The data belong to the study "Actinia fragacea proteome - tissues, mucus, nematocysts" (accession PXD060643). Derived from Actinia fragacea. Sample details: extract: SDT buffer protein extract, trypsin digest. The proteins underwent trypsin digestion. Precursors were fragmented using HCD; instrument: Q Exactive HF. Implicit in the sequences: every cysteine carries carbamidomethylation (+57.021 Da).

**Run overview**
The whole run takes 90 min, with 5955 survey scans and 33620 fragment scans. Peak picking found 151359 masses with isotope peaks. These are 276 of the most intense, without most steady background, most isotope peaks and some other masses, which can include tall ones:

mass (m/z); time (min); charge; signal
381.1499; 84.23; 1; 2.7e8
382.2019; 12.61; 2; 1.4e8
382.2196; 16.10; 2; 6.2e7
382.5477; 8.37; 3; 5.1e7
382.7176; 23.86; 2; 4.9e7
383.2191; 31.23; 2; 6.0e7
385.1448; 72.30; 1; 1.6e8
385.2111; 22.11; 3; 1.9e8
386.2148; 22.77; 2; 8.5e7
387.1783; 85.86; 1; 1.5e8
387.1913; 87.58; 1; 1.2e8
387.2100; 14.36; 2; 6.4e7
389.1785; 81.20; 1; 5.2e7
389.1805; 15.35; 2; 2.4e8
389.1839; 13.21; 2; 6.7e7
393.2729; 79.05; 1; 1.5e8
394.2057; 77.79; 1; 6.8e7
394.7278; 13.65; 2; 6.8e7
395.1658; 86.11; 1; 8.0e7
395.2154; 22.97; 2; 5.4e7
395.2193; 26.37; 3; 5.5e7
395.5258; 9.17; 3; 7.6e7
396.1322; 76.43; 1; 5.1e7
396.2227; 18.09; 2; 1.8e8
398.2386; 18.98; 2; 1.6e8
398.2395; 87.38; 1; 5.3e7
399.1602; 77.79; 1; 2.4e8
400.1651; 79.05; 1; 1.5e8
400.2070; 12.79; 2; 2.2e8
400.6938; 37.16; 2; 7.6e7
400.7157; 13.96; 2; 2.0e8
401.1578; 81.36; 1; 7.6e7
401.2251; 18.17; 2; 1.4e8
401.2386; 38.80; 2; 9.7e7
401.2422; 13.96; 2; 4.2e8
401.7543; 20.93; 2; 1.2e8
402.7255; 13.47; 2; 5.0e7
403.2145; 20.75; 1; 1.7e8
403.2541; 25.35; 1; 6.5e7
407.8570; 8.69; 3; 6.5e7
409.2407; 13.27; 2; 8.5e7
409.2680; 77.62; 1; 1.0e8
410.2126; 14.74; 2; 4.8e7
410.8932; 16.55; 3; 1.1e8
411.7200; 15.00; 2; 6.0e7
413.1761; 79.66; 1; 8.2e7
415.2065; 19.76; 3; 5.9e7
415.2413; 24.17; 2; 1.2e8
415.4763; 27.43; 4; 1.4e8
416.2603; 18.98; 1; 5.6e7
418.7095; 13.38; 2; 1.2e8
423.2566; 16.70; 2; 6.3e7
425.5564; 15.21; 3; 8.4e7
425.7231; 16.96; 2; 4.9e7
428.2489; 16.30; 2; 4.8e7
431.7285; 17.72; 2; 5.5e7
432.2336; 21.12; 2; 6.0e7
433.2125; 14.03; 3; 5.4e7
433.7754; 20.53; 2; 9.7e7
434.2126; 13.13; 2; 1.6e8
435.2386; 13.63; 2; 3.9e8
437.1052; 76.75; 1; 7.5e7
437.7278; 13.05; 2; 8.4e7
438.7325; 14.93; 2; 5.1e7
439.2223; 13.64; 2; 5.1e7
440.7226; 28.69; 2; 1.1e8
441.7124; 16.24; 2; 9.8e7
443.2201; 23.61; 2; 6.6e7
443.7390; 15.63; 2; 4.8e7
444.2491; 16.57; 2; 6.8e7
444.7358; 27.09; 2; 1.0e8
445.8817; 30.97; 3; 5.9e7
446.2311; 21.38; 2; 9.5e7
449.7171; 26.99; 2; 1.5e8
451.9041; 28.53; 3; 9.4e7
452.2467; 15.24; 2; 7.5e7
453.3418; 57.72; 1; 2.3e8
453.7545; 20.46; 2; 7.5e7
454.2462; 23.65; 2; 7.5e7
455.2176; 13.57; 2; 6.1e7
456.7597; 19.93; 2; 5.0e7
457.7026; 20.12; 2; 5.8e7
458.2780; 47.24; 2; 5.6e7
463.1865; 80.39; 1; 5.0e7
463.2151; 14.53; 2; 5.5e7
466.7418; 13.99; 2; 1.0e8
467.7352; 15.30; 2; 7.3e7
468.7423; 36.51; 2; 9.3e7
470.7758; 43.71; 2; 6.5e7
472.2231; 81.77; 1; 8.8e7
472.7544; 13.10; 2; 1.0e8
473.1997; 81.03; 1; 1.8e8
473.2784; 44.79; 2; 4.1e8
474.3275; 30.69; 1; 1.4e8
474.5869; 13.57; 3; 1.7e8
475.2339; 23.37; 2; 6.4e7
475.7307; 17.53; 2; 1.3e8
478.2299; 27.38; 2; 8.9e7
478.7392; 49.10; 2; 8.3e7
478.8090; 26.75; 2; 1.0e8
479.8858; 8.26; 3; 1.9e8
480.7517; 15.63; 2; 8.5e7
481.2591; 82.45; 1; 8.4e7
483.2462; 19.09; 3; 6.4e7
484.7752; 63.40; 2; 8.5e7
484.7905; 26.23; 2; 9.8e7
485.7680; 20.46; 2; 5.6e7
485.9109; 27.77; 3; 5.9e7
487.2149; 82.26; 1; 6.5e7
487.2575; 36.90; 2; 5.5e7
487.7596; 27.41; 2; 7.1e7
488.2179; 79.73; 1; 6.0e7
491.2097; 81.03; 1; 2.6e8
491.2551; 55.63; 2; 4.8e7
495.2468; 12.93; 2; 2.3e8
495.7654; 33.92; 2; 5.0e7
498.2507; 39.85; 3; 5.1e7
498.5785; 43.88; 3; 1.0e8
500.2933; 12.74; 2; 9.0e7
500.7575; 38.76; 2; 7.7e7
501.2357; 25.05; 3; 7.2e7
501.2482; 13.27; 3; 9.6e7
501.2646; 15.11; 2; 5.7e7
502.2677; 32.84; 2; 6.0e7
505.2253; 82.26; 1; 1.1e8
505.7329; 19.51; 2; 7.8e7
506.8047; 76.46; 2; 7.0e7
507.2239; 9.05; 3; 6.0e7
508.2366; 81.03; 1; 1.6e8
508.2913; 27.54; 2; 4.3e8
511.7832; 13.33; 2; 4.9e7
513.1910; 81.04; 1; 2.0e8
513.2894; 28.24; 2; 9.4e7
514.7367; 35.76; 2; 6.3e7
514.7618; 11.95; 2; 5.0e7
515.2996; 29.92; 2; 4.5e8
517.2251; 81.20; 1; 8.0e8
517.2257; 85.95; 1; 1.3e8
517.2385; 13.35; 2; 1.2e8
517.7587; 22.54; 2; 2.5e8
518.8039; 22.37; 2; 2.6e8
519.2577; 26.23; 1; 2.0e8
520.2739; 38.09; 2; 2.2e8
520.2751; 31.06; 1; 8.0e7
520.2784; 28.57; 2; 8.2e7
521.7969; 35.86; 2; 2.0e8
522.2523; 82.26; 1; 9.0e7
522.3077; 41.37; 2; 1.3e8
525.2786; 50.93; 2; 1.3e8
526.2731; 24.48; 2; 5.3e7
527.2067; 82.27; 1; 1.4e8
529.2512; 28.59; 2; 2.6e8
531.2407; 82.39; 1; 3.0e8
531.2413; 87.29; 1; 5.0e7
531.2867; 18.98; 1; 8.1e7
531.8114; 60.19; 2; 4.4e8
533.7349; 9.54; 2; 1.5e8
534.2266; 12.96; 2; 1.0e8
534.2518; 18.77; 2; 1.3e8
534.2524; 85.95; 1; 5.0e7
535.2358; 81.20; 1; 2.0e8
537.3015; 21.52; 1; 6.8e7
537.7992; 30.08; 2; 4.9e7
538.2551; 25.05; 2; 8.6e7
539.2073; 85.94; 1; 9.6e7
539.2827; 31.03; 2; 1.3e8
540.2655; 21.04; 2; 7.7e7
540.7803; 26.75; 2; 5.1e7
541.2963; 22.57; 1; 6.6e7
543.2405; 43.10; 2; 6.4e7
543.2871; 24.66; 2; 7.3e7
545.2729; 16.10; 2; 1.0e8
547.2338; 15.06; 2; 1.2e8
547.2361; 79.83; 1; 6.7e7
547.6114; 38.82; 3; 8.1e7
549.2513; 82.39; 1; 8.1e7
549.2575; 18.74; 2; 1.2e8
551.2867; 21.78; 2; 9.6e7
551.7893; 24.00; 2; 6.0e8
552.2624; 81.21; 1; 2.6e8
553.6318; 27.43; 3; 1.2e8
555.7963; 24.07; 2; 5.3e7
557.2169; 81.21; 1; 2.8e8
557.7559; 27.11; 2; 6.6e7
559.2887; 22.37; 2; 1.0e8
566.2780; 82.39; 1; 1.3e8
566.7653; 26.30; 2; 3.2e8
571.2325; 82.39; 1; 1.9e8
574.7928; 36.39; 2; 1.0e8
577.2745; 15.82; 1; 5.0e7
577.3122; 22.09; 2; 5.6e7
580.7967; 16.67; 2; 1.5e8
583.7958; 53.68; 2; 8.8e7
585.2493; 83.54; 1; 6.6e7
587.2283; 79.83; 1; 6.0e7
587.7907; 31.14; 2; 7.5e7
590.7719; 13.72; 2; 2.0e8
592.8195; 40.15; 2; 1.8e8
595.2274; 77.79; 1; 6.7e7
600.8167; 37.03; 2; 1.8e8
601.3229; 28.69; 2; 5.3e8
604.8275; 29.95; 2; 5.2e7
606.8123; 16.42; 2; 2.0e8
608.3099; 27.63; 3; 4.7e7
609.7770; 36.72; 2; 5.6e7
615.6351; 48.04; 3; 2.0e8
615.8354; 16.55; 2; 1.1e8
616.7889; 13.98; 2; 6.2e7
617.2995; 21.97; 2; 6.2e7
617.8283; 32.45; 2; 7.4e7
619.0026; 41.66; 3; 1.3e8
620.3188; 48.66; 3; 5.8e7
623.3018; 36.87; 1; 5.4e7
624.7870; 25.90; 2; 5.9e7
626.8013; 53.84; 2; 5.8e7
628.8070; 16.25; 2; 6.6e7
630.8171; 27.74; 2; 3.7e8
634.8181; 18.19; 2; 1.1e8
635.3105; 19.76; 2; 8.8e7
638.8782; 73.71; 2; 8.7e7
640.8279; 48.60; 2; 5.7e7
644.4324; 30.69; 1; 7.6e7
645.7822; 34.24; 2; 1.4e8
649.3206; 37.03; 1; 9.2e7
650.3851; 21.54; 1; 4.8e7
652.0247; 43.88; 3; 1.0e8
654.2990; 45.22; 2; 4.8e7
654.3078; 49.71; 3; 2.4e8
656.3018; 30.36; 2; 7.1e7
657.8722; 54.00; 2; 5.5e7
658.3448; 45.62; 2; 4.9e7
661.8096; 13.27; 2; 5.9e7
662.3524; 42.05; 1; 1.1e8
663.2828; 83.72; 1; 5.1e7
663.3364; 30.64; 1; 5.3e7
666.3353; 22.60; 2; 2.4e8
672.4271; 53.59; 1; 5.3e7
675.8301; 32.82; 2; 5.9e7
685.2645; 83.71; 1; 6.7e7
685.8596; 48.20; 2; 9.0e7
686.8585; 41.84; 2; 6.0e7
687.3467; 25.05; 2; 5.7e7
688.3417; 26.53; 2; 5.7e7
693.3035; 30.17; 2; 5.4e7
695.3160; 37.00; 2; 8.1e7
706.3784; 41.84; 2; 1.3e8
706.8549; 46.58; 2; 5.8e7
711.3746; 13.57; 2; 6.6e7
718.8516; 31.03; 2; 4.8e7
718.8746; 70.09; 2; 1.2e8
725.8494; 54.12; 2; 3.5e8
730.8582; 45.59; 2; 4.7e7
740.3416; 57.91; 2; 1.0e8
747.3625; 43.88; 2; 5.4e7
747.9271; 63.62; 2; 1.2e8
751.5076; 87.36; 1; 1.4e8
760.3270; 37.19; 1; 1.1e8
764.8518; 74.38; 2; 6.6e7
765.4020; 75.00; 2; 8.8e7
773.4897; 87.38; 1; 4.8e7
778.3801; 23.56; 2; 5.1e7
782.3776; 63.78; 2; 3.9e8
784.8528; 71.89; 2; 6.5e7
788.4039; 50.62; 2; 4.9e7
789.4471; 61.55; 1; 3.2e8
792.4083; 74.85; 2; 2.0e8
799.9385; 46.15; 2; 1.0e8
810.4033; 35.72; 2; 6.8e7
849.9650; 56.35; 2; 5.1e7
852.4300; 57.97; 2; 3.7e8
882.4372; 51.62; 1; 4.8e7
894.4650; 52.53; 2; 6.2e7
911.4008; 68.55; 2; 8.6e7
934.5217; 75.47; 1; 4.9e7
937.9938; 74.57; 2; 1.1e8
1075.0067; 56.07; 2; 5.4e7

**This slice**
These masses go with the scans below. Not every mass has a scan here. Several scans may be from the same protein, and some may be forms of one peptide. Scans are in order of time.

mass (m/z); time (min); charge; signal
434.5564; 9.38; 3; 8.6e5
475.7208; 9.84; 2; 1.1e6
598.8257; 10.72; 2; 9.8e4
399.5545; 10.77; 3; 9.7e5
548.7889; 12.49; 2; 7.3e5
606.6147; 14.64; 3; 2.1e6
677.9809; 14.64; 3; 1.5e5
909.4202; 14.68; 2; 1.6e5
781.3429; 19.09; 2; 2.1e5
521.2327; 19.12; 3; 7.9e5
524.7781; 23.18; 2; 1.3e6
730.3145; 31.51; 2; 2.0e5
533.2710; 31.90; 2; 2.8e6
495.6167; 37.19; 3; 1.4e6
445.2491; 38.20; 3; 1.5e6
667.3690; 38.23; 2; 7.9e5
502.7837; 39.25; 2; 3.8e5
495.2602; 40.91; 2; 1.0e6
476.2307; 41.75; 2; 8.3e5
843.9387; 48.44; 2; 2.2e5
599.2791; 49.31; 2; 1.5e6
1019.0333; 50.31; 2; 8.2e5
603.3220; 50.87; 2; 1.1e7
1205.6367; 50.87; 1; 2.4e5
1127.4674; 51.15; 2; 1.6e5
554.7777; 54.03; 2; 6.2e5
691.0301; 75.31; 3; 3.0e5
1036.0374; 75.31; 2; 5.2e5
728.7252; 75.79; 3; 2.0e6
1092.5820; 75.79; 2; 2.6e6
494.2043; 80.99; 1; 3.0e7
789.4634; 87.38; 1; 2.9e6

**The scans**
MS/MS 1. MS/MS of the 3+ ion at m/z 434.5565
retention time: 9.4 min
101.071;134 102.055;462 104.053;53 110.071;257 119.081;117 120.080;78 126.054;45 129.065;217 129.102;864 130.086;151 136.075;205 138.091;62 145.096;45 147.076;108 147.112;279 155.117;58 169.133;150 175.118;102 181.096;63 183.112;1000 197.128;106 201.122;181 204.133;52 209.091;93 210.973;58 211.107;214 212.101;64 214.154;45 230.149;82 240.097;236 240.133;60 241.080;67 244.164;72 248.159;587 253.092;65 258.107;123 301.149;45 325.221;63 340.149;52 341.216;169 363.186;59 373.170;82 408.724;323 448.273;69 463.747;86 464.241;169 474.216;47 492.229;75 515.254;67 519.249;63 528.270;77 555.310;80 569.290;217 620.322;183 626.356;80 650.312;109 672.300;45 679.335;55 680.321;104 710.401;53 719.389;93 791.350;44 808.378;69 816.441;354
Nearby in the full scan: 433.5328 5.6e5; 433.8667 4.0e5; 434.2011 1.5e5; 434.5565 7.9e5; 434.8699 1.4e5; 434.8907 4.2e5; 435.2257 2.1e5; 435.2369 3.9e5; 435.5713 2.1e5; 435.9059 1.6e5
Peak labels:
101.07	imm(Q)
102.06	a1+
129.10	y1-H2O+
130.09	y1-NH3+
147.11	y1+
201.12	a2+
211.11	b2-H2O+
230.15	y2-H2O+
248.16	y2+
325.22	internal PVK
340.15	b3-H2O+
363.19	y3+
373.17	internal KED
408.72	y7++
463.75	y8-H2O++
464.24	y8-NH3++
474.22	y4-H2O+
492.23	y4+
528.27	y9-H2O++
569.29	internal PVKED
620.32	y5+
719.39	y6+
816.44	y7+
Rank 1: EVEQPVKEDTK (high, 99%)
From: Apoptotic chromatin condensation inducer in the nucleus-like isoform X1 (LOC116289686, A0A6P8H7U3, Actinia tenebrosa)

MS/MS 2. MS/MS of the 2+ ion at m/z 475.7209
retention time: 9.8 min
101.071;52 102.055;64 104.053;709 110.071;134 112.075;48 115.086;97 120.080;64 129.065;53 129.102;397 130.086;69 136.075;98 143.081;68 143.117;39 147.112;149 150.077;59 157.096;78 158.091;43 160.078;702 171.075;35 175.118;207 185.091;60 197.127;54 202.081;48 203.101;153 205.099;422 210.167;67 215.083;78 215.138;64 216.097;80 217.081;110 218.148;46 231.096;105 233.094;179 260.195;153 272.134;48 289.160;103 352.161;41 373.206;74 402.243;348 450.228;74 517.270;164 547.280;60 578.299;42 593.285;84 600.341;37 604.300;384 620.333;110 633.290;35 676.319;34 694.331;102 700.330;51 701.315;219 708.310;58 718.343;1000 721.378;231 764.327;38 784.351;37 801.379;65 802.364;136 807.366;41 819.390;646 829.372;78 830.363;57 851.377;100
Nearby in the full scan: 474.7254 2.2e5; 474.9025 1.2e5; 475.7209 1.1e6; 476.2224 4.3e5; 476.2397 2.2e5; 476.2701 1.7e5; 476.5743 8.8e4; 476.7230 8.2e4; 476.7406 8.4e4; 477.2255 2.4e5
Peak labels:
104.05	imm(M)
158.09	y1-NH3+
175.12	y1+
202.08	internal NS
205.10	a2+
215.08	b2-H2O+
216.10	internal TN
233.09	b2+
272.13	y2-NH3+
289.16	y2+
402.24	y3+
517.27	y4+
604.30	y5+
700.33	y6-H2O+
701.32	y6-NH3+
718.34	y6+
801.38	y7-H2O+
802.36	y7-NH3+
819.39	y7+
Rank 1: MTNSDLNR (high, 99%)
From: 60S ribosomal protein L4-like (LOC116300912, A0A6P8IGA8, Actinia tenebrosa)

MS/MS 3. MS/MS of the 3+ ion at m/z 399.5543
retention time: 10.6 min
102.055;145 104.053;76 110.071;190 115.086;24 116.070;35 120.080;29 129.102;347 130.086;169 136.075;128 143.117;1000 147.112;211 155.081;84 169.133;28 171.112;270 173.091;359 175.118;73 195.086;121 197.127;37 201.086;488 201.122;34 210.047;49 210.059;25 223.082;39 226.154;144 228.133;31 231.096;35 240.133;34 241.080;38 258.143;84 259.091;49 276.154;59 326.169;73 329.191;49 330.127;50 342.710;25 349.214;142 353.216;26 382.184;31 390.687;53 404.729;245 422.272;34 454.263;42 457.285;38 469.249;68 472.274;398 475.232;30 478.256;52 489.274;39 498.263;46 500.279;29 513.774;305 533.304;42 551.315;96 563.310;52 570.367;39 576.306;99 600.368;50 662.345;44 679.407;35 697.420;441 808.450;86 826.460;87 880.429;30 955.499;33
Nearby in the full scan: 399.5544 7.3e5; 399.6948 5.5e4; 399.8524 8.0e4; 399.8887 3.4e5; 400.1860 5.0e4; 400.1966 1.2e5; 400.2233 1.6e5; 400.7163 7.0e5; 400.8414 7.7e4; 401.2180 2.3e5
Peak labels:
102.06	imm(E)
129.10	y1-H2O+
130.09	y1-NH3+
143.12	a2+
147.11	y1+
169.13	internal PV-CO
171.11	b2+
173.09	internal AE-CO
197.13	internal PV
201.09	internal AE
226.15	internal PK
231.10	internal EE-CO
241.08	internal EE-H2O
258.14	y2-H2O+
259.09	internal EE
276.15	y2+
326.17	internal PVE
330.13	internal AEE
349.21	y6++
404.73	y7-H2O++
422.27	internal PKPV
454.26	y4-H2O+
469.25	y8-H2O++
472.27	y4+
478.26	y8++
513.77	y9++
551.32	internal PKPVE
563.31	y10++
600.37	y5+
679.41	y6-H2O+
697.42	y6+
808.45	y7-H2O+
826.46	y7+
955.50	y8+
Rank 1: AVAEEPKPVEK (high, 99%)
From: Apoptotic chromatin condensation inducer in the nucleus-like isoform X1 (LOC116289686, A0A6P8H7U3, Actinia tenebrosa)

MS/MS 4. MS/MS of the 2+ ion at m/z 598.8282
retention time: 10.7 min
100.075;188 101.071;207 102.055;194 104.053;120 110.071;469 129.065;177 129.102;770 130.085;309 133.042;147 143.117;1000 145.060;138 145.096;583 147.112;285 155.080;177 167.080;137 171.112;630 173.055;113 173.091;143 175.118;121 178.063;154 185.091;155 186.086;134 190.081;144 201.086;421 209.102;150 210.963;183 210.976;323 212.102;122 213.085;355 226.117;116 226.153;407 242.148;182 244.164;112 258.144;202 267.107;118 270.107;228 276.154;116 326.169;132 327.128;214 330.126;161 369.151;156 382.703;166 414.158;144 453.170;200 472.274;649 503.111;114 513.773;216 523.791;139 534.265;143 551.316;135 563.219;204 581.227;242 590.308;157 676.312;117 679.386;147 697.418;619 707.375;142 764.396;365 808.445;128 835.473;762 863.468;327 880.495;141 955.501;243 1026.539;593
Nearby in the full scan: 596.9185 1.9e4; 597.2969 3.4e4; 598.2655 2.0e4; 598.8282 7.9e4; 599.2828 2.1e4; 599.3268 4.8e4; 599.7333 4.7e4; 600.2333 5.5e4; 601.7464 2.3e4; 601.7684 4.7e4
The same neutral mass as scan 3, in a different charge state and at about the same time. Recurring here: scan 3's b2+, y1+, y2+, y4+, y6+, y8+ and y9++.
Peak labels:
102.06	imm(E)
129.10	y1-H2O+
130.09	y1-NH3+
143.12	a2+
147.11	y1+
171.11	b2+
242.15	b3+
258.14	y2-H2O+
276.15	y2+
326.17	internal PVE
330.13	internal AEE
472.27	y4+
513.77	y9++
551.32	internal PKPVE
590.31	precursor-NH3++
697.42	y6+
707.38	b7-H2O+
808.45	y7-H2O+
955.50	y8+
1026.54	y9+
Rank 1: AVAEEPKPVEK (high, 99%)
From: Apoptotic chromatin condensation inducer in the nucleus-like isoform X1 (LOC116289686, A0A6P8H7U3, Actinia tenebrosa)

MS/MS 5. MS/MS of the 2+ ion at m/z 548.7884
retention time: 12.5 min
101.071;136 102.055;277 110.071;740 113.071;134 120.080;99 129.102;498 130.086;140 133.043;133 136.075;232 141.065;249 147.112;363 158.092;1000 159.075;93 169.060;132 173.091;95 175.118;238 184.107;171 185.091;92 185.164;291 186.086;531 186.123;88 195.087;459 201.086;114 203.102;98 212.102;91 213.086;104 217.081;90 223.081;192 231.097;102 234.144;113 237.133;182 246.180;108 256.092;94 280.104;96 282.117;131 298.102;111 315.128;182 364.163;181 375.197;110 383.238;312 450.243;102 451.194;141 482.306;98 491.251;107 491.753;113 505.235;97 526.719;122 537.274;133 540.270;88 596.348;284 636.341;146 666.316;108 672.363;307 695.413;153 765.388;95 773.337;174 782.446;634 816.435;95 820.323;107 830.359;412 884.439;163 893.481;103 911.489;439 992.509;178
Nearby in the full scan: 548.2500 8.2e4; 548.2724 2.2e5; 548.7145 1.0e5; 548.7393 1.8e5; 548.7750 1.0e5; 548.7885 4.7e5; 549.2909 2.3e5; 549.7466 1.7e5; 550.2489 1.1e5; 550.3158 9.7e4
Peak labels:
102.06	imm(E)
110.07	imm(H)
129.10	y1-H2O+
130.09	y1-NH3+
147.11	y1+
158.09	a2+
169.06	b2-NH3+
173.09	internal AE-CO
186.09	b2+
201.09	internal AE
217.08	internal ES
237.13	internal VH
246.18	y2+
298.10	b3-NH3+
315.13	b3+
383.24	y3+
450.24	internal VNVH
482.31	y4+
540.27	precursor-NH3++
596.35	y5+
695.41	y6+
782.45	y7+
893.48	y8-H2O+
911.49	y8+
Rank 1: NAESVNVHVK (high, 99%)
From: Apoptotic chromatin condensation inducer in the nucleus-like isoform X1 (LOC116289686, A0A6P8H7U3, Actinia tenebrosa)

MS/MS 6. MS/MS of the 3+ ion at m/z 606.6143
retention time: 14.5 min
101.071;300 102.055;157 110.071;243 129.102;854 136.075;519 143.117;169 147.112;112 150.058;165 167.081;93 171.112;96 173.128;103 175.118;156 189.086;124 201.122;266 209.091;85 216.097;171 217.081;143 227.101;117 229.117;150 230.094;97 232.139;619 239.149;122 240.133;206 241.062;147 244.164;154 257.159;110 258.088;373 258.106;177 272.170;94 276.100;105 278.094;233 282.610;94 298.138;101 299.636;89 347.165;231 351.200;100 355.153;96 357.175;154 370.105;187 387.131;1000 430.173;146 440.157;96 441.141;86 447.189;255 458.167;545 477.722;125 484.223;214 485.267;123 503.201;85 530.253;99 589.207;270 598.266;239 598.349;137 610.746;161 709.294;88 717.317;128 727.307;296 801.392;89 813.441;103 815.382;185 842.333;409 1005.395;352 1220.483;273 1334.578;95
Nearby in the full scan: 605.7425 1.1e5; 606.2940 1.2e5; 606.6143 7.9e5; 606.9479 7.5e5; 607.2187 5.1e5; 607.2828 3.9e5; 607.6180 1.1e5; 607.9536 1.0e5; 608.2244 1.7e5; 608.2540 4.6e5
Peak labels:
101.07	imm(Q)
102.06	imm(E)
110.07	imm(H)
136.08	imm(Y)
175.12	y1+
232.14	y2+
239.15	b2-H2O+
240.13	b2-NH3+
257.16	b2+
299.64	y5++
347.17	y3+
355.15	y6-H2O++
357.18	internal QEV
484.22	y4+
485.27	b4+
503.20	y8++
598.27	y5+
598.35	b5+
610.75	y10++
709.29	y6-H2O+
727.31	y6+
813.44	b7+
842.33	y7+
1005.40	y8+
1220.48	y10+
Rank 1: KQEVLSQYDENHDGR (high, 99%)
From: Calbindin-32-like isoform X1 (LOC116306424, A0A6P8J2P9, Actinia tenebrosa)

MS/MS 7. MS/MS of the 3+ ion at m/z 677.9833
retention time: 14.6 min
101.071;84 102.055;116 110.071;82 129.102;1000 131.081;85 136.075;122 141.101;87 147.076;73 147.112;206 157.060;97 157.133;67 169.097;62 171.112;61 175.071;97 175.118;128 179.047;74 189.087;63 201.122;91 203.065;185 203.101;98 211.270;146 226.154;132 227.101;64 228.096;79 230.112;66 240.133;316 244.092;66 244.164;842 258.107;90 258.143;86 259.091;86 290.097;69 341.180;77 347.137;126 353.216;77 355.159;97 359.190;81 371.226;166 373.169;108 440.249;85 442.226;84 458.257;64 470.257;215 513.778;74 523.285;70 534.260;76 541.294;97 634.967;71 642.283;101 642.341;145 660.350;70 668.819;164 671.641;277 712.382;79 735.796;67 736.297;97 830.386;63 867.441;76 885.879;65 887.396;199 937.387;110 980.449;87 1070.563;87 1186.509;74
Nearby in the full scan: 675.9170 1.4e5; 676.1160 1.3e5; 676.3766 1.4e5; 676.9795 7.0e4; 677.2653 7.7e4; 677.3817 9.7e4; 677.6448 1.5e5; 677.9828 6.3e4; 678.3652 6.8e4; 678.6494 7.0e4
Peak labels:
101.07	imm(Q)
102.06	a1+
129.10	y1-H2O+
147.11	y1+
226.15	y2-H2O+
240.13	b2-H2O+
244.16	y2+
258.14	b2+
341.18	internal TEK-H2O
353.22	internal EKI-H2O
355.16	b3-H2O+
359.19	internal TEK
371.23	internal EKI
373.17	b3+
470.26	y4+
671.64	precursor-H2O+++
712.38	y6+
885.88	b15-NH3++
887.40	y15++
1070.56	y9+
Rank 1: EKDSDEQETEKIEPEPK at M+1 (fairly high, 90%)
From: Apoptotic chromatin condensation inducer in the nucleus-like isoform X1 (LOC116289686, A0A6P8H7U3, Actinia tenebrosa)

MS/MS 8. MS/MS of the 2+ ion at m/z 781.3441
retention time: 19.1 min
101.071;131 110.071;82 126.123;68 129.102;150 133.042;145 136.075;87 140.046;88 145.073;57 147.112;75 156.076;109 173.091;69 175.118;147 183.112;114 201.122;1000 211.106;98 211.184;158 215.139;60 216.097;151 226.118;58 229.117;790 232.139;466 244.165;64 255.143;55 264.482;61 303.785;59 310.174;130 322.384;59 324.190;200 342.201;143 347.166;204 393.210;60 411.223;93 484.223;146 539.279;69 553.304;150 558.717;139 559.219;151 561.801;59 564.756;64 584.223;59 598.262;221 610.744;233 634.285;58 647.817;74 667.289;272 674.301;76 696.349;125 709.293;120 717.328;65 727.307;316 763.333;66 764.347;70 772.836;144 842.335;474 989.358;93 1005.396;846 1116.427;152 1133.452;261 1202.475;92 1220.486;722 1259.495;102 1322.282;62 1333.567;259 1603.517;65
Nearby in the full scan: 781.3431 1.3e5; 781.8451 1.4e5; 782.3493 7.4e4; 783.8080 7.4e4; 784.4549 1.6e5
Relative to scan 6, this peptide measures about 256.15 Da lighter. Shared peaks include that scan's y3+, y4+, y5+, y6+, y7+, y8+, y10+ and y10++. Moved by the same mass: scan 6's b4+ to 229.12 (b2+ here), b5+ to 342.20 (b3+ here).
Peak labels:
101.07	imm(Q)
110.07	imm(H)
136.08	imm(Y)
175.12	y1+
201.12	a2+
211.11	b2-H2O+
216.10	internal SQ
229.12	b2+
232.14	y2+
324.19	b3-H2O+
342.20	b3+
347.17	y3+
411.22	b4-H2O+
484.22	y4+
539.28	b5-H2O+
558.72	y9-NH3++
559.22	y9-NH3++ M+1
598.26	y5+
610.74	y10++
667.29	y11++
709.29	y6-H2O+
727.31	y6+
772.84	precursor-NH3++
842.34	y7+
1005.40	y8+
1116.43	y9-NH3+
1133.45	y9+
1202.48	y10-H2O+
1220.49	y10+
1333.57	y11+
Rank 1: EVLSQYDENHDGR (high, 99%)
From: Calbindin-32-like isoform X1 (LOC116306424, A0A6P8J2P9, Actinia tenebrosa)

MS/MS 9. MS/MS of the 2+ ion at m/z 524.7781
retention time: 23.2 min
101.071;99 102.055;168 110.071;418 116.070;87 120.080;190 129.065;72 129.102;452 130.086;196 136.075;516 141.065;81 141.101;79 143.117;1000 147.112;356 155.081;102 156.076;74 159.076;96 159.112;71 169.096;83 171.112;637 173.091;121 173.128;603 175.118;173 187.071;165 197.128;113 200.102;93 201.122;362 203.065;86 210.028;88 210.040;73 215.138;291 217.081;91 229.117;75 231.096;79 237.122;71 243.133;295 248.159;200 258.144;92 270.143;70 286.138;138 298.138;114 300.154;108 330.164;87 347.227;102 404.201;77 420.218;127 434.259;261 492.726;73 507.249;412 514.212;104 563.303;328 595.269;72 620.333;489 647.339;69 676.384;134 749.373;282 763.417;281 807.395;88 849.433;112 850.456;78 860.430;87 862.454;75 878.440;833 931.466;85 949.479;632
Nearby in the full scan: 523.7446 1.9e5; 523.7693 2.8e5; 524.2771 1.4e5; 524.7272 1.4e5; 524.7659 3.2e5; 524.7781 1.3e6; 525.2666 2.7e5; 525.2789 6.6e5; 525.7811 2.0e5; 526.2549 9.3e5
Peak labels:
102.06	imm(E)
129.10	y1-H2O+
130.09	y1-NH3+
143.12	a2+
147.11	y1+
159.08	internal AD-CO
171.11	b2+
173.13	internal SI-CO
187.07	internal AD
201.12	internal SI
203.07	internal DS
215.14	internal IE-CO
217.08	internal ES
243.13	internal IE
248.16	y2+
258.14	a3+
286.14	b3+
330.16	internal SIE
347.23	y3+
434.26	y4+
563.30	y5+
676.38	y6+
763.42	y7+
860.43	y8-H2O+
878.44	y8+
931.47	y9-H2O+
949.48	y9+
Rank 1: VADSIESVTK (high, 99%)
From: 60S ribosomal protein L4-like (LOC116300912, A0A6P8IGA8, Actinia tenebrosa)

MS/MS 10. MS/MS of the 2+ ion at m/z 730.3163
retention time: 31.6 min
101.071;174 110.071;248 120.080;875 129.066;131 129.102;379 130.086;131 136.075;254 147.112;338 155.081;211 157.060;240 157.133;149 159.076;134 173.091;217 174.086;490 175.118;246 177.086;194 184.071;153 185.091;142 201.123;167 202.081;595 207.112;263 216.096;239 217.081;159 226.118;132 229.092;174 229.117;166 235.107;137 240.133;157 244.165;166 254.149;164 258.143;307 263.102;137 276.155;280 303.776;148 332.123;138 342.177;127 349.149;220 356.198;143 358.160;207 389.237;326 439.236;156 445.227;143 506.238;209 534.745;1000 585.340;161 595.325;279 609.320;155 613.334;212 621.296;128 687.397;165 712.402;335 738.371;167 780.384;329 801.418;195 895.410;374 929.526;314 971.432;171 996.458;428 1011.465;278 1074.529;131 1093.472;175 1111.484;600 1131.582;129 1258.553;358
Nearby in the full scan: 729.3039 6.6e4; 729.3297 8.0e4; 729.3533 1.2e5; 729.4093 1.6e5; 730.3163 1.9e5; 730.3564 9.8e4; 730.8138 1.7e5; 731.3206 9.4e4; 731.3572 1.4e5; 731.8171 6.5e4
Peak labels:
120.08	imm(F)
129.10	y1-H2O+
130.09	y1-NH3+
136.08	imm(Y)
147.11	y1+
174.09	a2+
184.07	b2-H2O+
202.08	b2+
207.11	internal SF-CO
217.08	internal DT
229.09	internal GNG
235.11	internal SF
258.14	y2-H2O+
263.10	internal FD
276.16	y2+
332.12	b3-NH3+
349.15	b3+
389.24	y3+
609.32	y5+
780.38	y7+
895.41	y8+
996.46	y9+
1093.47	y10-H2O+
1111.48	y10+
1258.55	y11+
Rank 1: NSFDTDGNGYIEK (high, 99%)
From: Calbindin-32-like isoform X1 (LOC116306424, A0A6P8J2P9, Actinia tenebrosa)

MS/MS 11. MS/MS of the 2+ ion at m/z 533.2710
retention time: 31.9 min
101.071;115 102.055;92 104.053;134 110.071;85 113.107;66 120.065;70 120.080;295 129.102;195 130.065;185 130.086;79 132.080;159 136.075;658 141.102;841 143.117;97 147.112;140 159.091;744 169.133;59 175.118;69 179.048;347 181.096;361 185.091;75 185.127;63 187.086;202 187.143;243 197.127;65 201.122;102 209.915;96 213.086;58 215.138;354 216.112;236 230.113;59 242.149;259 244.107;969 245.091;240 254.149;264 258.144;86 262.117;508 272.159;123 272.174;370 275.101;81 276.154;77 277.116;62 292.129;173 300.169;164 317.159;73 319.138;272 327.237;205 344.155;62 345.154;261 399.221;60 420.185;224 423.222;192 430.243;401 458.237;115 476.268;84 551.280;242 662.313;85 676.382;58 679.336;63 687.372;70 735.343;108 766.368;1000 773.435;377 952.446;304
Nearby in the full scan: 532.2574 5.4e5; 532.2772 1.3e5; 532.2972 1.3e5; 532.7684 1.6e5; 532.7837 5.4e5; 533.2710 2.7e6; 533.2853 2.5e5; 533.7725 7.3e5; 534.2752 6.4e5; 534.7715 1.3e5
Peak labels:
101.07	imm(Q)
102.06	imm(E)
120.08	imm(F)
129.10	y1-H2O+
130.09	y1-NH3+
147.11	y1+
159.09	imm(W)
258.14	y2-H2O+
272.17	a2+
276.15	y2+
300.17	b2+
344.16	internal SQGA
423.22	y3+
551.28	y5+
662.31	y6-NH3+
679.34	y6+
766.37	y7+
952.45	y8+
Rank 1: IWSQGAFEK (high, 99%)
From: 60S ribosomal protein L4-like (LOC116300912, A0A6P8IGA8, Actinia tenebrosa)

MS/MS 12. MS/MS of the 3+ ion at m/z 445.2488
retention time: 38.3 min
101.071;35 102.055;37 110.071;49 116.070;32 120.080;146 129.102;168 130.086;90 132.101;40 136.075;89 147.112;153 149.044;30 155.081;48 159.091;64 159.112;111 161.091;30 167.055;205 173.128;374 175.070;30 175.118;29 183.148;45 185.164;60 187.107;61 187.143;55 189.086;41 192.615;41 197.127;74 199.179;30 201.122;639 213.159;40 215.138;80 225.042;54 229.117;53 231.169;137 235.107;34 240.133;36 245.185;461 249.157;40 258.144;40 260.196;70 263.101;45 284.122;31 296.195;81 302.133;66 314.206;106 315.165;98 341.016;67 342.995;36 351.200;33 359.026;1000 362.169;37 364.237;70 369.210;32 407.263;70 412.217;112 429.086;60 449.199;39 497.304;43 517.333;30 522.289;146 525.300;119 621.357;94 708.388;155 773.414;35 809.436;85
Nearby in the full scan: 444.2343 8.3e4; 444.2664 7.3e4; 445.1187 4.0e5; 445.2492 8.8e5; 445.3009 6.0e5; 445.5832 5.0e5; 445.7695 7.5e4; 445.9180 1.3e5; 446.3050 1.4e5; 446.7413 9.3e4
Peak labels:
102.06	imm(E)
120.08	imm(F)
129.10	y1-H2O+
130.09	y1-NH3+
147.11	y1+
240.13	b2-H2O+
258.14	b2+
260.20	y2+
284.12	internal EGP
302.13	internal SVD
315.17	b3+
362.17	internal VDF
369.21	internal GPIT
407.26	y3+
412.22	b4+
449.20	internal SVDF
497.30	a5+
522.29	y4+
525.30	b5+
621.36	y5+
708.39	y6+
809.44	y7+
Rank 1: KEGPITSVDFIK (high, 99%)
From: Calbindin-32-like isoform X1 (LOC116306424, A0A6P8J2P9, Actinia tenebrosa)

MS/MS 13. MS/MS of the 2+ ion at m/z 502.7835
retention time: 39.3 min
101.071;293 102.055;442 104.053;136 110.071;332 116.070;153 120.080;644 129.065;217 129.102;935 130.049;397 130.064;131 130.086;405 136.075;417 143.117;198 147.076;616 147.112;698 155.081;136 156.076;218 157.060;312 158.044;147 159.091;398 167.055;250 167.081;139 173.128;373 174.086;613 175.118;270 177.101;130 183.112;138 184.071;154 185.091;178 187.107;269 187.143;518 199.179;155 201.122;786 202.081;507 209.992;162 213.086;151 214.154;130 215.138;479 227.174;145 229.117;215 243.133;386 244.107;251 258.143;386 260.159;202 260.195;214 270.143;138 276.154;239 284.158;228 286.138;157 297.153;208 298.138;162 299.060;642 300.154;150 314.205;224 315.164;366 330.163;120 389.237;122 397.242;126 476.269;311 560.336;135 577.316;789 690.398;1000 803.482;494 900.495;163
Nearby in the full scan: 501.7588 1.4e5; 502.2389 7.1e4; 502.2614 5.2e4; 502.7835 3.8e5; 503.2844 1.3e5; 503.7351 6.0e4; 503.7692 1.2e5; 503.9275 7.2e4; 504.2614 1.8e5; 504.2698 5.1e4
Peak labels:
102.06	imm(E)
129.10	y1-H2O+
130.09	y1-NH3+
147.11	y1+
174.09	a2+
184.07	b2-H2O+
202.08	b2+
258.14	y2-H2O+
276.15	y2+
297.15	b3-H2O+
298.14	b3-NH3+
314.21	internal SLL
315.16	b3+
330.16	internal SLE
389.24	y3+
476.27	y4+
577.32	y5+
690.40	y6+
803.48	y7+
Rank 1: NSLLTSLEK (high, 99%)
From: Male-enhanced antigen 1 (LOC116288392, A0A6P8HEI1, Actinia tenebrosa)

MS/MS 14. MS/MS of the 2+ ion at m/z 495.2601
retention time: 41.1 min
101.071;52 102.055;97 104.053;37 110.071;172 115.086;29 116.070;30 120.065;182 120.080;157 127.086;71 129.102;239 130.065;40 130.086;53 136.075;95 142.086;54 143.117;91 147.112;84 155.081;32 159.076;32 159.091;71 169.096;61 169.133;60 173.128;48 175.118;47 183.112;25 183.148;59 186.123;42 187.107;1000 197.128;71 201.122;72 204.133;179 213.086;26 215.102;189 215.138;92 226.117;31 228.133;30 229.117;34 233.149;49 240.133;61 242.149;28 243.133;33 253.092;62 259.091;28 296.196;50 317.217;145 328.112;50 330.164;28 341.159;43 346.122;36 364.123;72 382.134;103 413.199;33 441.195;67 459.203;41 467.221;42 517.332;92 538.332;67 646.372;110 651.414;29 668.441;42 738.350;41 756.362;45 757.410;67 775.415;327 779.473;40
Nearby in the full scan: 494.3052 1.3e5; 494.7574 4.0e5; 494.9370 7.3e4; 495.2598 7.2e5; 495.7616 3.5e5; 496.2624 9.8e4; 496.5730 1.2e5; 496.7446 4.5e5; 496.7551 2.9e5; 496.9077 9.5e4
Peak labels:
102.06	imm(E)
129.10	y1-H2O+
130.09	y1-NH3+
147.11	y1+
173.13	internal SL-CO
183.11	internal SL-H2O
186.12	y2-H2O+
187.11	a2+
201.12	internal SL
204.13	y2+
215.10	b2+
229.12	internal VE
259.09	internal EE
317.22	y3+
328.11	internal EES-H2O
330.16	internal ESL
346.12	internal EES
459.20	internal EESL
517.33	y5+
646.37	y6+
757.41	y7-H2O+
775.42	y7+
Rank 1: DVEESLLGK (high, 99%)
From: Calbindin-32-like isoform X1 (LOC116306424, A0A6P8J2P9, Actinia tenebrosa)

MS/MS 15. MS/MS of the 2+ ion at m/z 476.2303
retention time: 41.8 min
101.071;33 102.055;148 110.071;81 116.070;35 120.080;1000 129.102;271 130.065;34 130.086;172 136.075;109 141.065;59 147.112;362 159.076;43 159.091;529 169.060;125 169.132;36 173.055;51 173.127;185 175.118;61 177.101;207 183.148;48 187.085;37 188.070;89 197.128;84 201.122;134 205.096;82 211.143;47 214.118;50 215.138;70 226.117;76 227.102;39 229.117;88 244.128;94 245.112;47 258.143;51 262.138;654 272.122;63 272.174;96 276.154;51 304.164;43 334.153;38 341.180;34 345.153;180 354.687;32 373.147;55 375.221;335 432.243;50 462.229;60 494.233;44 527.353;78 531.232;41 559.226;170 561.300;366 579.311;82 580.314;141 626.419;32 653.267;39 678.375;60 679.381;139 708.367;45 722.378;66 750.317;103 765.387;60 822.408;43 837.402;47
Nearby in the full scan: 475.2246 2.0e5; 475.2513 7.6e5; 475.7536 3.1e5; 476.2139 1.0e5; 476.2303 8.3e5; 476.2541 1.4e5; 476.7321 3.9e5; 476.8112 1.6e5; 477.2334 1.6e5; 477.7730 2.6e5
Peak labels:
102.06	a1+
120.08	imm(F)
129.10	y1-H2O+
130.09	y1-NH3+
147.11	y1+
159.08	a2+
159.09	imm(W)
169.06	b2-H2O+
177.10	internal GF-CO
201.12	internal ID-CO
205.10	internal GF
229.12	internal ID
244.13	y2-H2O+
245.11	y2-NH3+
262.14	y2+
334.15	internal FW
354.69	y5++
373.15	b4-H2O+
375.22	y3+
559.23	b5-H2O+
561.30	y4+
708.37	y5+
765.39	y6+
822.41	y7+
Rank 1: EGGFWIDK (high, 99%)
From: Apoptotic chromatin condensation inducer in the nucleus-like isoform X1 (LOC116289686, A0A6P8H7U3, Actinia tenebrosa)

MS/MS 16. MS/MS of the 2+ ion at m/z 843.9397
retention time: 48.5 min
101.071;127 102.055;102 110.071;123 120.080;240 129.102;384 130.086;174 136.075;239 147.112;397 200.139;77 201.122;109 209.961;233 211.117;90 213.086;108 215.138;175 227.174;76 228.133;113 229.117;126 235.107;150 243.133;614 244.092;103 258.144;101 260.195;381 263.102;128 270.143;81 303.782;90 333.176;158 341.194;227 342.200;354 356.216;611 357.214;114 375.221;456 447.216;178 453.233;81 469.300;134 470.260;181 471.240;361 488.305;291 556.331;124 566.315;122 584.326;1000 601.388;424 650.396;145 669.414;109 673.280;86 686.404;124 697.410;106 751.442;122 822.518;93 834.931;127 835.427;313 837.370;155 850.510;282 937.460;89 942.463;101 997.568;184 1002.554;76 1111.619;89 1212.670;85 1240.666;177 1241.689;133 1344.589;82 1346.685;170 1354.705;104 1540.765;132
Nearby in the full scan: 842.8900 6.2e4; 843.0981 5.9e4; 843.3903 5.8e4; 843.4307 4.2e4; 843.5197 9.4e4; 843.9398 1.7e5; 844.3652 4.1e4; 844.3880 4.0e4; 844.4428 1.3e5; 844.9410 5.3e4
Peak labels:
102.06	imm(E)
120.08	imm(F)
129.10	y1-H2O+
130.09	y1-NH3+
147.11	y1+
258.14	y2-H2O+
333.18	y3+
341.19	b3+
447.22	y4+
650.40	b6+
673.28	y6-NH3+
751.44	b7+
822.52	a8+
834.93	precursor-H2O++
835.43	precursor-NH3++
837.37	y7+
850.51	b8+
997.57	b9+
1111.62	b10+
1212.67	a11+
1240.67	b11+
1346.69	y12+
1354.71	b12+
1540.77	b14+
Rank 1: (+42.01)-AARPVITVFNENGEK (high, 99%)
From: 60S ribosomal protein L4-like (LOC116300912, A0A6P8IGA8, Actinia tenebrosa)

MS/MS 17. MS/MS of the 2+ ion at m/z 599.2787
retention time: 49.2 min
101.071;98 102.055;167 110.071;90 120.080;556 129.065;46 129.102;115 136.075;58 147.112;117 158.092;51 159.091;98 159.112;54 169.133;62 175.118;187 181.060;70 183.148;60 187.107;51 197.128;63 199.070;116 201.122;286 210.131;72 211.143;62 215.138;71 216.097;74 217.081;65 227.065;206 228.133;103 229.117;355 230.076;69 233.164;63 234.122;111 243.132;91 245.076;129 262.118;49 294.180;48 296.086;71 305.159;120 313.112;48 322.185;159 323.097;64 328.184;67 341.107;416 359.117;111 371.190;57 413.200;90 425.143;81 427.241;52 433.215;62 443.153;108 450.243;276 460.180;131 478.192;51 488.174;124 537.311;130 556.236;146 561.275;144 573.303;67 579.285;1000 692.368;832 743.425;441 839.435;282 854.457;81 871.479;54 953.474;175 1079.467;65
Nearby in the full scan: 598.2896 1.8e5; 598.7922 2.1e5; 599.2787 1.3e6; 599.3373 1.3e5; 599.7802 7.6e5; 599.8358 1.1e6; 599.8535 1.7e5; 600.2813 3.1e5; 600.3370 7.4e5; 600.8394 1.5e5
Peak labels:
101.07	imm(Q)
102.06	a1+
120.08	imm(F)
158.09	y1-NH3+
175.12	y1+
215.14	internal IE-CO
217.08	a2+
227.07	b2-H2O+
230.08	internal DN
234.12	internal NF-CO
243.13	internal IE
245.08	b2+
262.12	internal NF
305.16	y2-NH3+
322.19	y2+
341.11	b3-H2O+
359.12	b3+
371.19	internal IEQ
433.22	y3-NH3+
450.24	y3+
488.17	b4-H2O+
561.28	y4-H2O+
579.29	y4+
692.37	y5+
839.44	y6+
953.47	y7+
Rank 1: EDNFIEQFR (high, 99%)
From: Calbindin-32-like isoform X1 (LOC116306424, A0A6P8J2P9, Actinia tenebrosa)

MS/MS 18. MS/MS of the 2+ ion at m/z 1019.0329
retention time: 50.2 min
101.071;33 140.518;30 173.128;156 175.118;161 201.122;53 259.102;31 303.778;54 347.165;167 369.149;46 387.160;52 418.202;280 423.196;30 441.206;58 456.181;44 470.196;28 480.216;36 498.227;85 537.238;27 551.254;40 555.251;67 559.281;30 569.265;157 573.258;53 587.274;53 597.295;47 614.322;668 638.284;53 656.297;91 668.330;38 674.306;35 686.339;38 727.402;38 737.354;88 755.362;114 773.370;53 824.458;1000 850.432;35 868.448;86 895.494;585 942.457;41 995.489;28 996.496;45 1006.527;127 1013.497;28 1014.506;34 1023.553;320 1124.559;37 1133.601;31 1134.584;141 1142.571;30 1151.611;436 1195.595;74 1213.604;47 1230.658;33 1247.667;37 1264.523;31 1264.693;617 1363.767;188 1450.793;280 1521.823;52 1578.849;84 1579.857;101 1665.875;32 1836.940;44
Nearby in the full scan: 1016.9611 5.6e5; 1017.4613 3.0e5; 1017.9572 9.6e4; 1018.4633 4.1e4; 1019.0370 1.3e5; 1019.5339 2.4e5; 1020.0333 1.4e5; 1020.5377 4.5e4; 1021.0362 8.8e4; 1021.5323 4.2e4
Peak labels:
101.07	imm(Q)
173.13	a2+
175.12	y1+
201.12	b2+
259.10	internal GGGS
347.17	y3+
418.20	y4+
441.21	b6-H2O+
498.23	b7-H2O+
559.28	a8+
569.27	b8-H2O+
587.27	b8+
597.30	y6-NH3+
614.32	y6+
656.30	b9-H2O+
674.31	b9+
727.40	y7+
755.36	b10-H2O+
773.37	b10+
824.46	y8+
868.45	b11-H2O+
895.49	y9+
996.50	b12-H2O+
1006.53	y10-NH3+
1014.51	b12+
1023.55	y10+
1124.56	b13-H2O+
1133.60	y11-H2O+
1134.58	y11-NH3+
1142.57	b13+
1151.61	y11+
1195.60	b14-H2O+
1213.60	b14+
1247.67	y12-NH3+
1264.69	y12+
1363.77	y13+
1450.79	y14+
1521.82	y15+
1578.85	y16+
1579.86	y16+ M+1
1665.88	y17+
1836.94	y20+
Rank 1: TVGGGSGASVLQQAPLPVAGDR (high, 99%)
From: Chymotrypsinogen B-like (LOC116307993, A0A6P8J8U4, Actinia tenebrosa)

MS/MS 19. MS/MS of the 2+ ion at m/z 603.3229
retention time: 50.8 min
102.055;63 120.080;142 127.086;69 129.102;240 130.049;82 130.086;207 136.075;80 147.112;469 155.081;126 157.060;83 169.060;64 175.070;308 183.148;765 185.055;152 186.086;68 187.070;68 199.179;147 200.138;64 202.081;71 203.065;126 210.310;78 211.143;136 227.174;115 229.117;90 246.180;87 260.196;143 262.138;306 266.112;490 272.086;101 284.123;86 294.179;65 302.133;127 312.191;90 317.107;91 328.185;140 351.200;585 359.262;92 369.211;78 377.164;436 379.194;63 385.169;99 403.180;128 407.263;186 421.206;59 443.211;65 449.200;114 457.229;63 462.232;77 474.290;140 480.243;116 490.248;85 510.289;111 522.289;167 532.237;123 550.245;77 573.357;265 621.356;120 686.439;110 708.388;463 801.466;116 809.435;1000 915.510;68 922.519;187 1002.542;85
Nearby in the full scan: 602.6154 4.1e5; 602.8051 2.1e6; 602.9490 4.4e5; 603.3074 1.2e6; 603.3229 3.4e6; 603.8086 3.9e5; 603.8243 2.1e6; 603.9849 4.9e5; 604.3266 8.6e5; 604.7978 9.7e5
Compared with scan 12, the neutral mass is about 128.09 Da lighter. The peaks in common include scan 12's y1+, y2+, y3+, y4+, y5+, y6+ and y7+. Shifted by that mass: scan 12's b3+ to 187.07 (b2+ here), b4+ to 284.12 (b3+ here).
Peak labels:
102.06	a1+
120.08	imm(F)
129.10	y1-H2O+
130.09	y1-NH3+
147.11	y1+
169.06	b2-H2O+
187.07	b2+
260.20	y2+
266.11	b3-H2O+
284.12	b3+
294.18	internal PIT-H2O
302.13	internal SVD
312.19	internal PIT
369.21	internal GPIT
379.19	b4-H2O+
403.18	internal TSVD
407.26	y3+
449.20	internal SVDF
480.24	b5-H2O+
510.29	y9++
522.29	y4+
621.36	y5+
708.39	y6+
809.44	y7+
922.52	y8+
1002.54	y9-NH3+
Rank 1: EGPITSVDFIK (high, 99%)
From: Calbindin-32-like isoform X1 (LOC116306424, A0A6P8J2P9, Actinia tenebrosa)

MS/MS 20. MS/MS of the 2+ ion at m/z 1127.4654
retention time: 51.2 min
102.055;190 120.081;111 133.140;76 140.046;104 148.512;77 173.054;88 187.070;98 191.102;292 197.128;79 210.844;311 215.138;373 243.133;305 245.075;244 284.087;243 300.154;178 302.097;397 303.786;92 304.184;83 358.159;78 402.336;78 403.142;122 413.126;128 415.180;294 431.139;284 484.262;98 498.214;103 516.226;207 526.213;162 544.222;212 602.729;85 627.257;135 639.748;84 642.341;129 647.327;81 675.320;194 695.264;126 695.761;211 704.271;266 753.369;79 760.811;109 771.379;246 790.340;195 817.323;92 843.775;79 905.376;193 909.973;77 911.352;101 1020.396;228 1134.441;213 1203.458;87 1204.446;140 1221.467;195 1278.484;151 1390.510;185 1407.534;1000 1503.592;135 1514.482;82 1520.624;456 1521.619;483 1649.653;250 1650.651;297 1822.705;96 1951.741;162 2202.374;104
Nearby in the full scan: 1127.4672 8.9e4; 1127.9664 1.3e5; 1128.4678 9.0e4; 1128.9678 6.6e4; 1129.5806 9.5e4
Peak labels:
102.06	imm(E)
120.08	imm(F)
173.05	internal GD
187.07	internal GE
191.10	y2+
197.13	internal IT-H2O
215.14	internal IT
243.13	internal EI
245.08	internal DE
284.09	internal EGD-H2O
300.15	internal GEI
302.10	internal EGD
304.18	y3+
358.16	internal DEI
415.18	internal IEGD
431.14	internal EGDE
602.73	b10-NH3++
639.75	b11++
647.33	a5+
675.32	b5+
695.26	b12-H2O++
695.76	b12-NH3++
704.27	b12++
760.81	b13++
790.34	b6+
905.38	b7+
911.35	b16++
1020.40	b8+
1134.44	b9+
1203.46	b10-H2O+
1204.45	b10-NH3+
1221.47	b10+
1278.48	b11+
1390.51	b12-NH3+
1407.53	b12+
1503.59	b13-NH3+
1520.62	b13+
1521.62	b13+ M+1
1649.65	b14+
1650.65	b14+ M+1
Rank 1: LFNHYDDDNSGEIEGDEITA (high, 99%)
From: Calbindin-32-like isoform X1 (LOC116306424, A0A6P8J2P9, Actinia tenebrosa)

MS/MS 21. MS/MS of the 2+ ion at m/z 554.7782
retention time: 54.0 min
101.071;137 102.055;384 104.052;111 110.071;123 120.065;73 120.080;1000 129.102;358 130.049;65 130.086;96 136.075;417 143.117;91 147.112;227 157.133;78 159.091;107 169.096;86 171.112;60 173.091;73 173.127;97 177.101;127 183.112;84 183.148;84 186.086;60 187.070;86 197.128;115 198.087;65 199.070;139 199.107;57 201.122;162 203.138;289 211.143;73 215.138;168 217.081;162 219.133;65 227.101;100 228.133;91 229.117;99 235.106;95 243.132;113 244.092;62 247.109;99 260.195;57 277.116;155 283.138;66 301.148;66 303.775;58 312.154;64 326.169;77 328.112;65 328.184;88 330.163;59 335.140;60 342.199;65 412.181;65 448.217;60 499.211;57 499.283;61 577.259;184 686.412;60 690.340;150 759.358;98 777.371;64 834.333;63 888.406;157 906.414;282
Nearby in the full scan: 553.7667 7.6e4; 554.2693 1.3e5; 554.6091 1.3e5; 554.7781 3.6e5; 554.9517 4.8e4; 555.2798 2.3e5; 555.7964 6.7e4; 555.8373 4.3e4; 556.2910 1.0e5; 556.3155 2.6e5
Peak labels:
102.06	imm(E)
120.08	imm(F)
203.14	y2+
283.14	b3-H2O+
301.15	b3+
312.15	internal ELS-H2O
330.16	internal ELS
448.22	b4+
577.26	b5+
690.34	b6+
759.36	b7-H2O+
777.37	b7+
888.41	b8-H2O+
906.41	b8+
Rank 1: DGKFELSELA (high, 99%)
From: Calbindin-32-like isoform X1 (LOC116306424, A0A6P8J2P9, Actinia tenebrosa)

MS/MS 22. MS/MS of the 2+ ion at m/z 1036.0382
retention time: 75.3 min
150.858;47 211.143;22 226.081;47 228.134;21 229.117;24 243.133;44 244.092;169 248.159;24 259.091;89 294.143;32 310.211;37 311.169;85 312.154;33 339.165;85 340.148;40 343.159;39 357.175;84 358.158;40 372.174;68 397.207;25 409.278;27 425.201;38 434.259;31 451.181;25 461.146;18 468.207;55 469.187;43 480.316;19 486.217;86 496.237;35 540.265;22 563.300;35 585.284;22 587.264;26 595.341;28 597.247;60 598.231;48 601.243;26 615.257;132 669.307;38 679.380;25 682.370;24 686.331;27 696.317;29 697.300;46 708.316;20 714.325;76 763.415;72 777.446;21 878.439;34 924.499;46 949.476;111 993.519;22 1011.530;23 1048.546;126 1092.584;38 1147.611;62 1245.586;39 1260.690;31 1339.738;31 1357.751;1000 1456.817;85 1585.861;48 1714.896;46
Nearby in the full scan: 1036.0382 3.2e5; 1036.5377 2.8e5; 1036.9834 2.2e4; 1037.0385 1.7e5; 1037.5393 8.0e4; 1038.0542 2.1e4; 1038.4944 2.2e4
Relative to scan 9, this peptide measures about 1022.52 Da heavier. The peaks in common include that scan's y2+, y4+, y5+, y7+, y8+ and y9+.
Peak labels:
211.14	internal PL
226.08	b2-H2O+
228.13	internal NI
229.12	internal EV
243.13	internal IE
244.09	b2+
248.16	y2+
259.09	internal EE
310.21	internal VPL
339.17	b3-H2O+
340.15	b3-NH3+
357.18	b3+
358.16	internal EEV
372.17	internal IEE
409.28	internal VPLV
434.26	y4+
468.21	b4-H2O+
469.19	b4-NH3+
480.32	internal PLVVA
486.22	b4+
563.30	y5+
587.26	a5+
595.34	internal PLVVAD
597.25	b5-H2O+
598.23	b5-NH3+
615.26	b5+
679.38	y13++
686.33	a6+
696.32	b6-H2O+
697.30	b6-NH3+
714.33	b6+
763.42	y7+
878.44	y8+
949.48	y9+
1048.55	y10+
1147.61	y11+
1260.69	y12+
1339.74	y13-H2O+
1357.75	y13+
1456.82	y14+
1585.86	y15+
1714.90	y16+
Rank 1: ENIEEVPLVVADSIESVTK (high, 99%)
From: 60S ribosomal protein L4-like (LOC116300912, A0A6P8IGA8, Actinia tenebrosa)

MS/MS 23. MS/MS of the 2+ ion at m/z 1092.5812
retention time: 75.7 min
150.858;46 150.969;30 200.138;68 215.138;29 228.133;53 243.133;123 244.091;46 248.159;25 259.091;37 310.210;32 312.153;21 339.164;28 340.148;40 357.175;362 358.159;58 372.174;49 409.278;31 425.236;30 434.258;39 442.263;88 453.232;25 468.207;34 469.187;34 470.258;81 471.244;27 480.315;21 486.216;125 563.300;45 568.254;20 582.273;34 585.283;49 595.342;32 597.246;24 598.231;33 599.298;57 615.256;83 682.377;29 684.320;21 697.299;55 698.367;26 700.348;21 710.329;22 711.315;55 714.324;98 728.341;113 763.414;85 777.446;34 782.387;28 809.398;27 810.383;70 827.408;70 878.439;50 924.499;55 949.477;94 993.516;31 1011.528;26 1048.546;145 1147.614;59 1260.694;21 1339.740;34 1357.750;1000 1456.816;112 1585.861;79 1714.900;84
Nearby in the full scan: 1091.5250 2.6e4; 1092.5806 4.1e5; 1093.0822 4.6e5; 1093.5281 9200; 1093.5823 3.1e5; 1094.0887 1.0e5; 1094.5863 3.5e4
Compared with scan 22, this peptide measures about 113.09 Da heavier. The peaks in common include scan 22's y9+, y10+, y11+, y12+, y13+, y14+, y15+ and y16+. Shifted by that mass: that scan's b2+ to 357.18 (b3+ here), b3+ to 470.26 (b4+ here), b4+ to 599.30 (b5+ here), b5+ to 728.34 (b6+ here), b6+ to 827.41 (b7+ here).
Peak labels:
200.14	internal NI-CO
215.14	a2+
228.13	internal NI
243.13	b2+
244.09	internal EN
248.16	y2+
259.09	internal EE
310.21	internal VPL
339.16	b3-H2O+
340.15	b3-NH3+
357.18	b3+
358.16	internal EEV
372.17	internal IEE
409.28	internal VPLV
434.26	y4+
442.26	a4+
453.23	b4-NH3+
470.26	b4+
471.24	internal IEEV
480.32	internal PLVVA
486.22	internal ENIE
563.30	y5+
582.27	b5-NH3+
595.34	internal PLVVAD
599.30	b5+
700.35	a6+
710.33	b6-H2O+
711.32	b6-NH3+
728.34	b6+
763.41	y7+
809.40	b7-H2O+
810.38	b7-NH3+
827.41	b7+
878.44	y8+
949.48	y9+
1048.55	y10+
1147.61	y11+
1260.69	y12+
1339.74	y13-H2O+
1357.75	y13+
1456.82	y14+
1585.86	y15+
1714.90	y16+
Rank 1: IENIEEVPLVVADSIESVTK (high, 99%)
From: 60S ribosomal protein L4-like (LOC116300912, A0A6P8IGA8, Actinia tenebrosa)

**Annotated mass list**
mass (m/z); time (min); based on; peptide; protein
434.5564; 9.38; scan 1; EVEQPVKEDTK; Apoptotic chromatin condensation inducer in the nucleus-like isoform X1 (A0A6P8H7U3)
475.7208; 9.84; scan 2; MTNSDLNR; 60S ribosomal protein L4-like (A0A6P8IGA8)
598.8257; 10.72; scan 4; AVAEEPKPVEK; Apoptotic chromatin condensation inducer in the nucleus-like isoform X1 (A0A6P8H7U3)
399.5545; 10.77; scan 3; AVAEEPKPVEK; Apoptotic chromatin condensation inducer in the nucleus-like isoform X1 (A0A6P8H7U3)
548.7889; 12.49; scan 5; NAESVNVHVK; Apoptotic chromatin condensation inducer in the nucleus-like isoform X1 (A0A6P8H7U3)
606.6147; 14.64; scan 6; KQEVLSQYDENHDGR; Calbindin-32-like isoform X1 (A0A6P8J2P9)
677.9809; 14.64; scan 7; EKDSDEQETEKIEPEPK at M+1; Apoptotic chromatin condensation inducer in the nucleus-like isoform X1 (A0A6P8H7U3)
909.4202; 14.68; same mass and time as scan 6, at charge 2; KQEVLSQYDENHDGR; Calbindin-32-like isoform X1 (A0A6P8J2P9)
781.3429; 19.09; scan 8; EVLSQYDENHDGR; Calbindin-32-like isoform X1 (A0A6P8J2P9)
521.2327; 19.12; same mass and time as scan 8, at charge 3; EVLSQYDENHDGR; Calbindin-32-like isoform X1 (A0A6P8J2P9)
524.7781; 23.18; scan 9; VADSIESVTK; 60S ribosomal protein L4-like (A0A6P8IGA8)
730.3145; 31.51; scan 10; NSFDTDGNGYIEK; Calbindin-32-like isoform X1 (A0A6P8J2P9)
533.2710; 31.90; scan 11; IWSQGAFEK; 60S ribosomal protein L4-like (A0A6P8IGA8)
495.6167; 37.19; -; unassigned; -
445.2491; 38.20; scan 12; KEGPITSVDFIK; Calbindin-32-like isoform X1 (A0A6P8J2P9)
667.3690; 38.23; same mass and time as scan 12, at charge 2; KEGPITSVDFIK; Calbindin-32-like isoform X1 (A0A6P8J2P9)
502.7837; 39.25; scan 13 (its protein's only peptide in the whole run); NSLLTSLEK; Male-enhanced antigen 1 (A0A6P8HEI1) (rests on one peptide)
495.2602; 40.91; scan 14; DVEESLLGK; Calbindin-32-like isoform X1 (A0A6P8J2P9)
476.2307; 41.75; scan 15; EGGFWIDK; Apoptotic chromatin condensation inducer in the nucleus-like isoform X1 (A0A6P8H7U3)
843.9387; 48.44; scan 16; (+42.01)-AARPVITVFNENGEK; 60S ribosomal protein L4-like (A0A6P8IGA8)
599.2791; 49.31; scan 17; EDNFIEQFR; Calbindin-32-like isoform X1 (A0A6P8J2P9)
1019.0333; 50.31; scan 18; TVGGGSGASVLQQAPLPVAGDR; Chymotrypsinogen B-like (A0A6P8J8U4)
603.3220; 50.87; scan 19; EGPITSVDFIK; Calbindin-32-like isoform X1 (A0A6P8J2P9)
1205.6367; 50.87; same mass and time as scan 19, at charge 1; EGPITSVDFIK; Calbindin-32-like isoform X1 (A0A6P8J2P9)
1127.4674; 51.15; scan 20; LFNHYDDDNSGEIEGDEITA; Calbindin-32-like isoform X1 (A0A6P8J2P9)
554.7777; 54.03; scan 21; DGKFELSELA; Calbindin-32-like isoform X1 (A0A6P8J2P9)
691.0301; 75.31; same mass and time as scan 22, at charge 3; ENIEEVPLVVADSIESVTK; 60S ribosomal protein L4-like (A0A6P8IGA8)
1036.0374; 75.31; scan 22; ENIEEVPLVVADSIESVTK; 60S ribosomal protein L4-like (A0A6P8IGA8)
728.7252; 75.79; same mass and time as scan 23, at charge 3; IENIEEVPLVVADSIESVTK; 60S ribosomal protein L4-like (A0A6P8IGA8)
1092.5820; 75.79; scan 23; IENIEEVPLVVADSIESVTK; 60S ribosomal protein L4-like (A0A6P8IGA8)
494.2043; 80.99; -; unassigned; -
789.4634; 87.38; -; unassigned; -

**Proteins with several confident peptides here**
- Scans 1, 3, 4, 5, 7 and 15: 5 peptides of Apoptotic chromatin condensation inducer in the nucleus-like isoform X1 (LOC116289686, A0A6P8H7U3, Actinia tenebrosa). These scans cover residues 564-574, 675-691, 759-768, 791-798 and 857-867 of its 1007 residues.
- Scans 2, 9, 11, 16, 22 and 23: 6 peptides of 60S ribosomal protein L4-like (LOC116300912, A0A6P8IGA8, Actinia tenebrosa). These scans cover residues 2-16, 142-161, 249-257 and 282-289 of its 359 residues.
- Scans 6, 8, 10, 12, 14, 17, 19, 20 and 21: 9 peptides of Calbindin-32-like isoform X1 (LOC116306424, A0A6P8J2P9, Actinia tenebrosa). These scans cover residues 21-33, 61-75, 86-94, 98-109, 163-172, 178-186 and 199-218 of its 269 residues.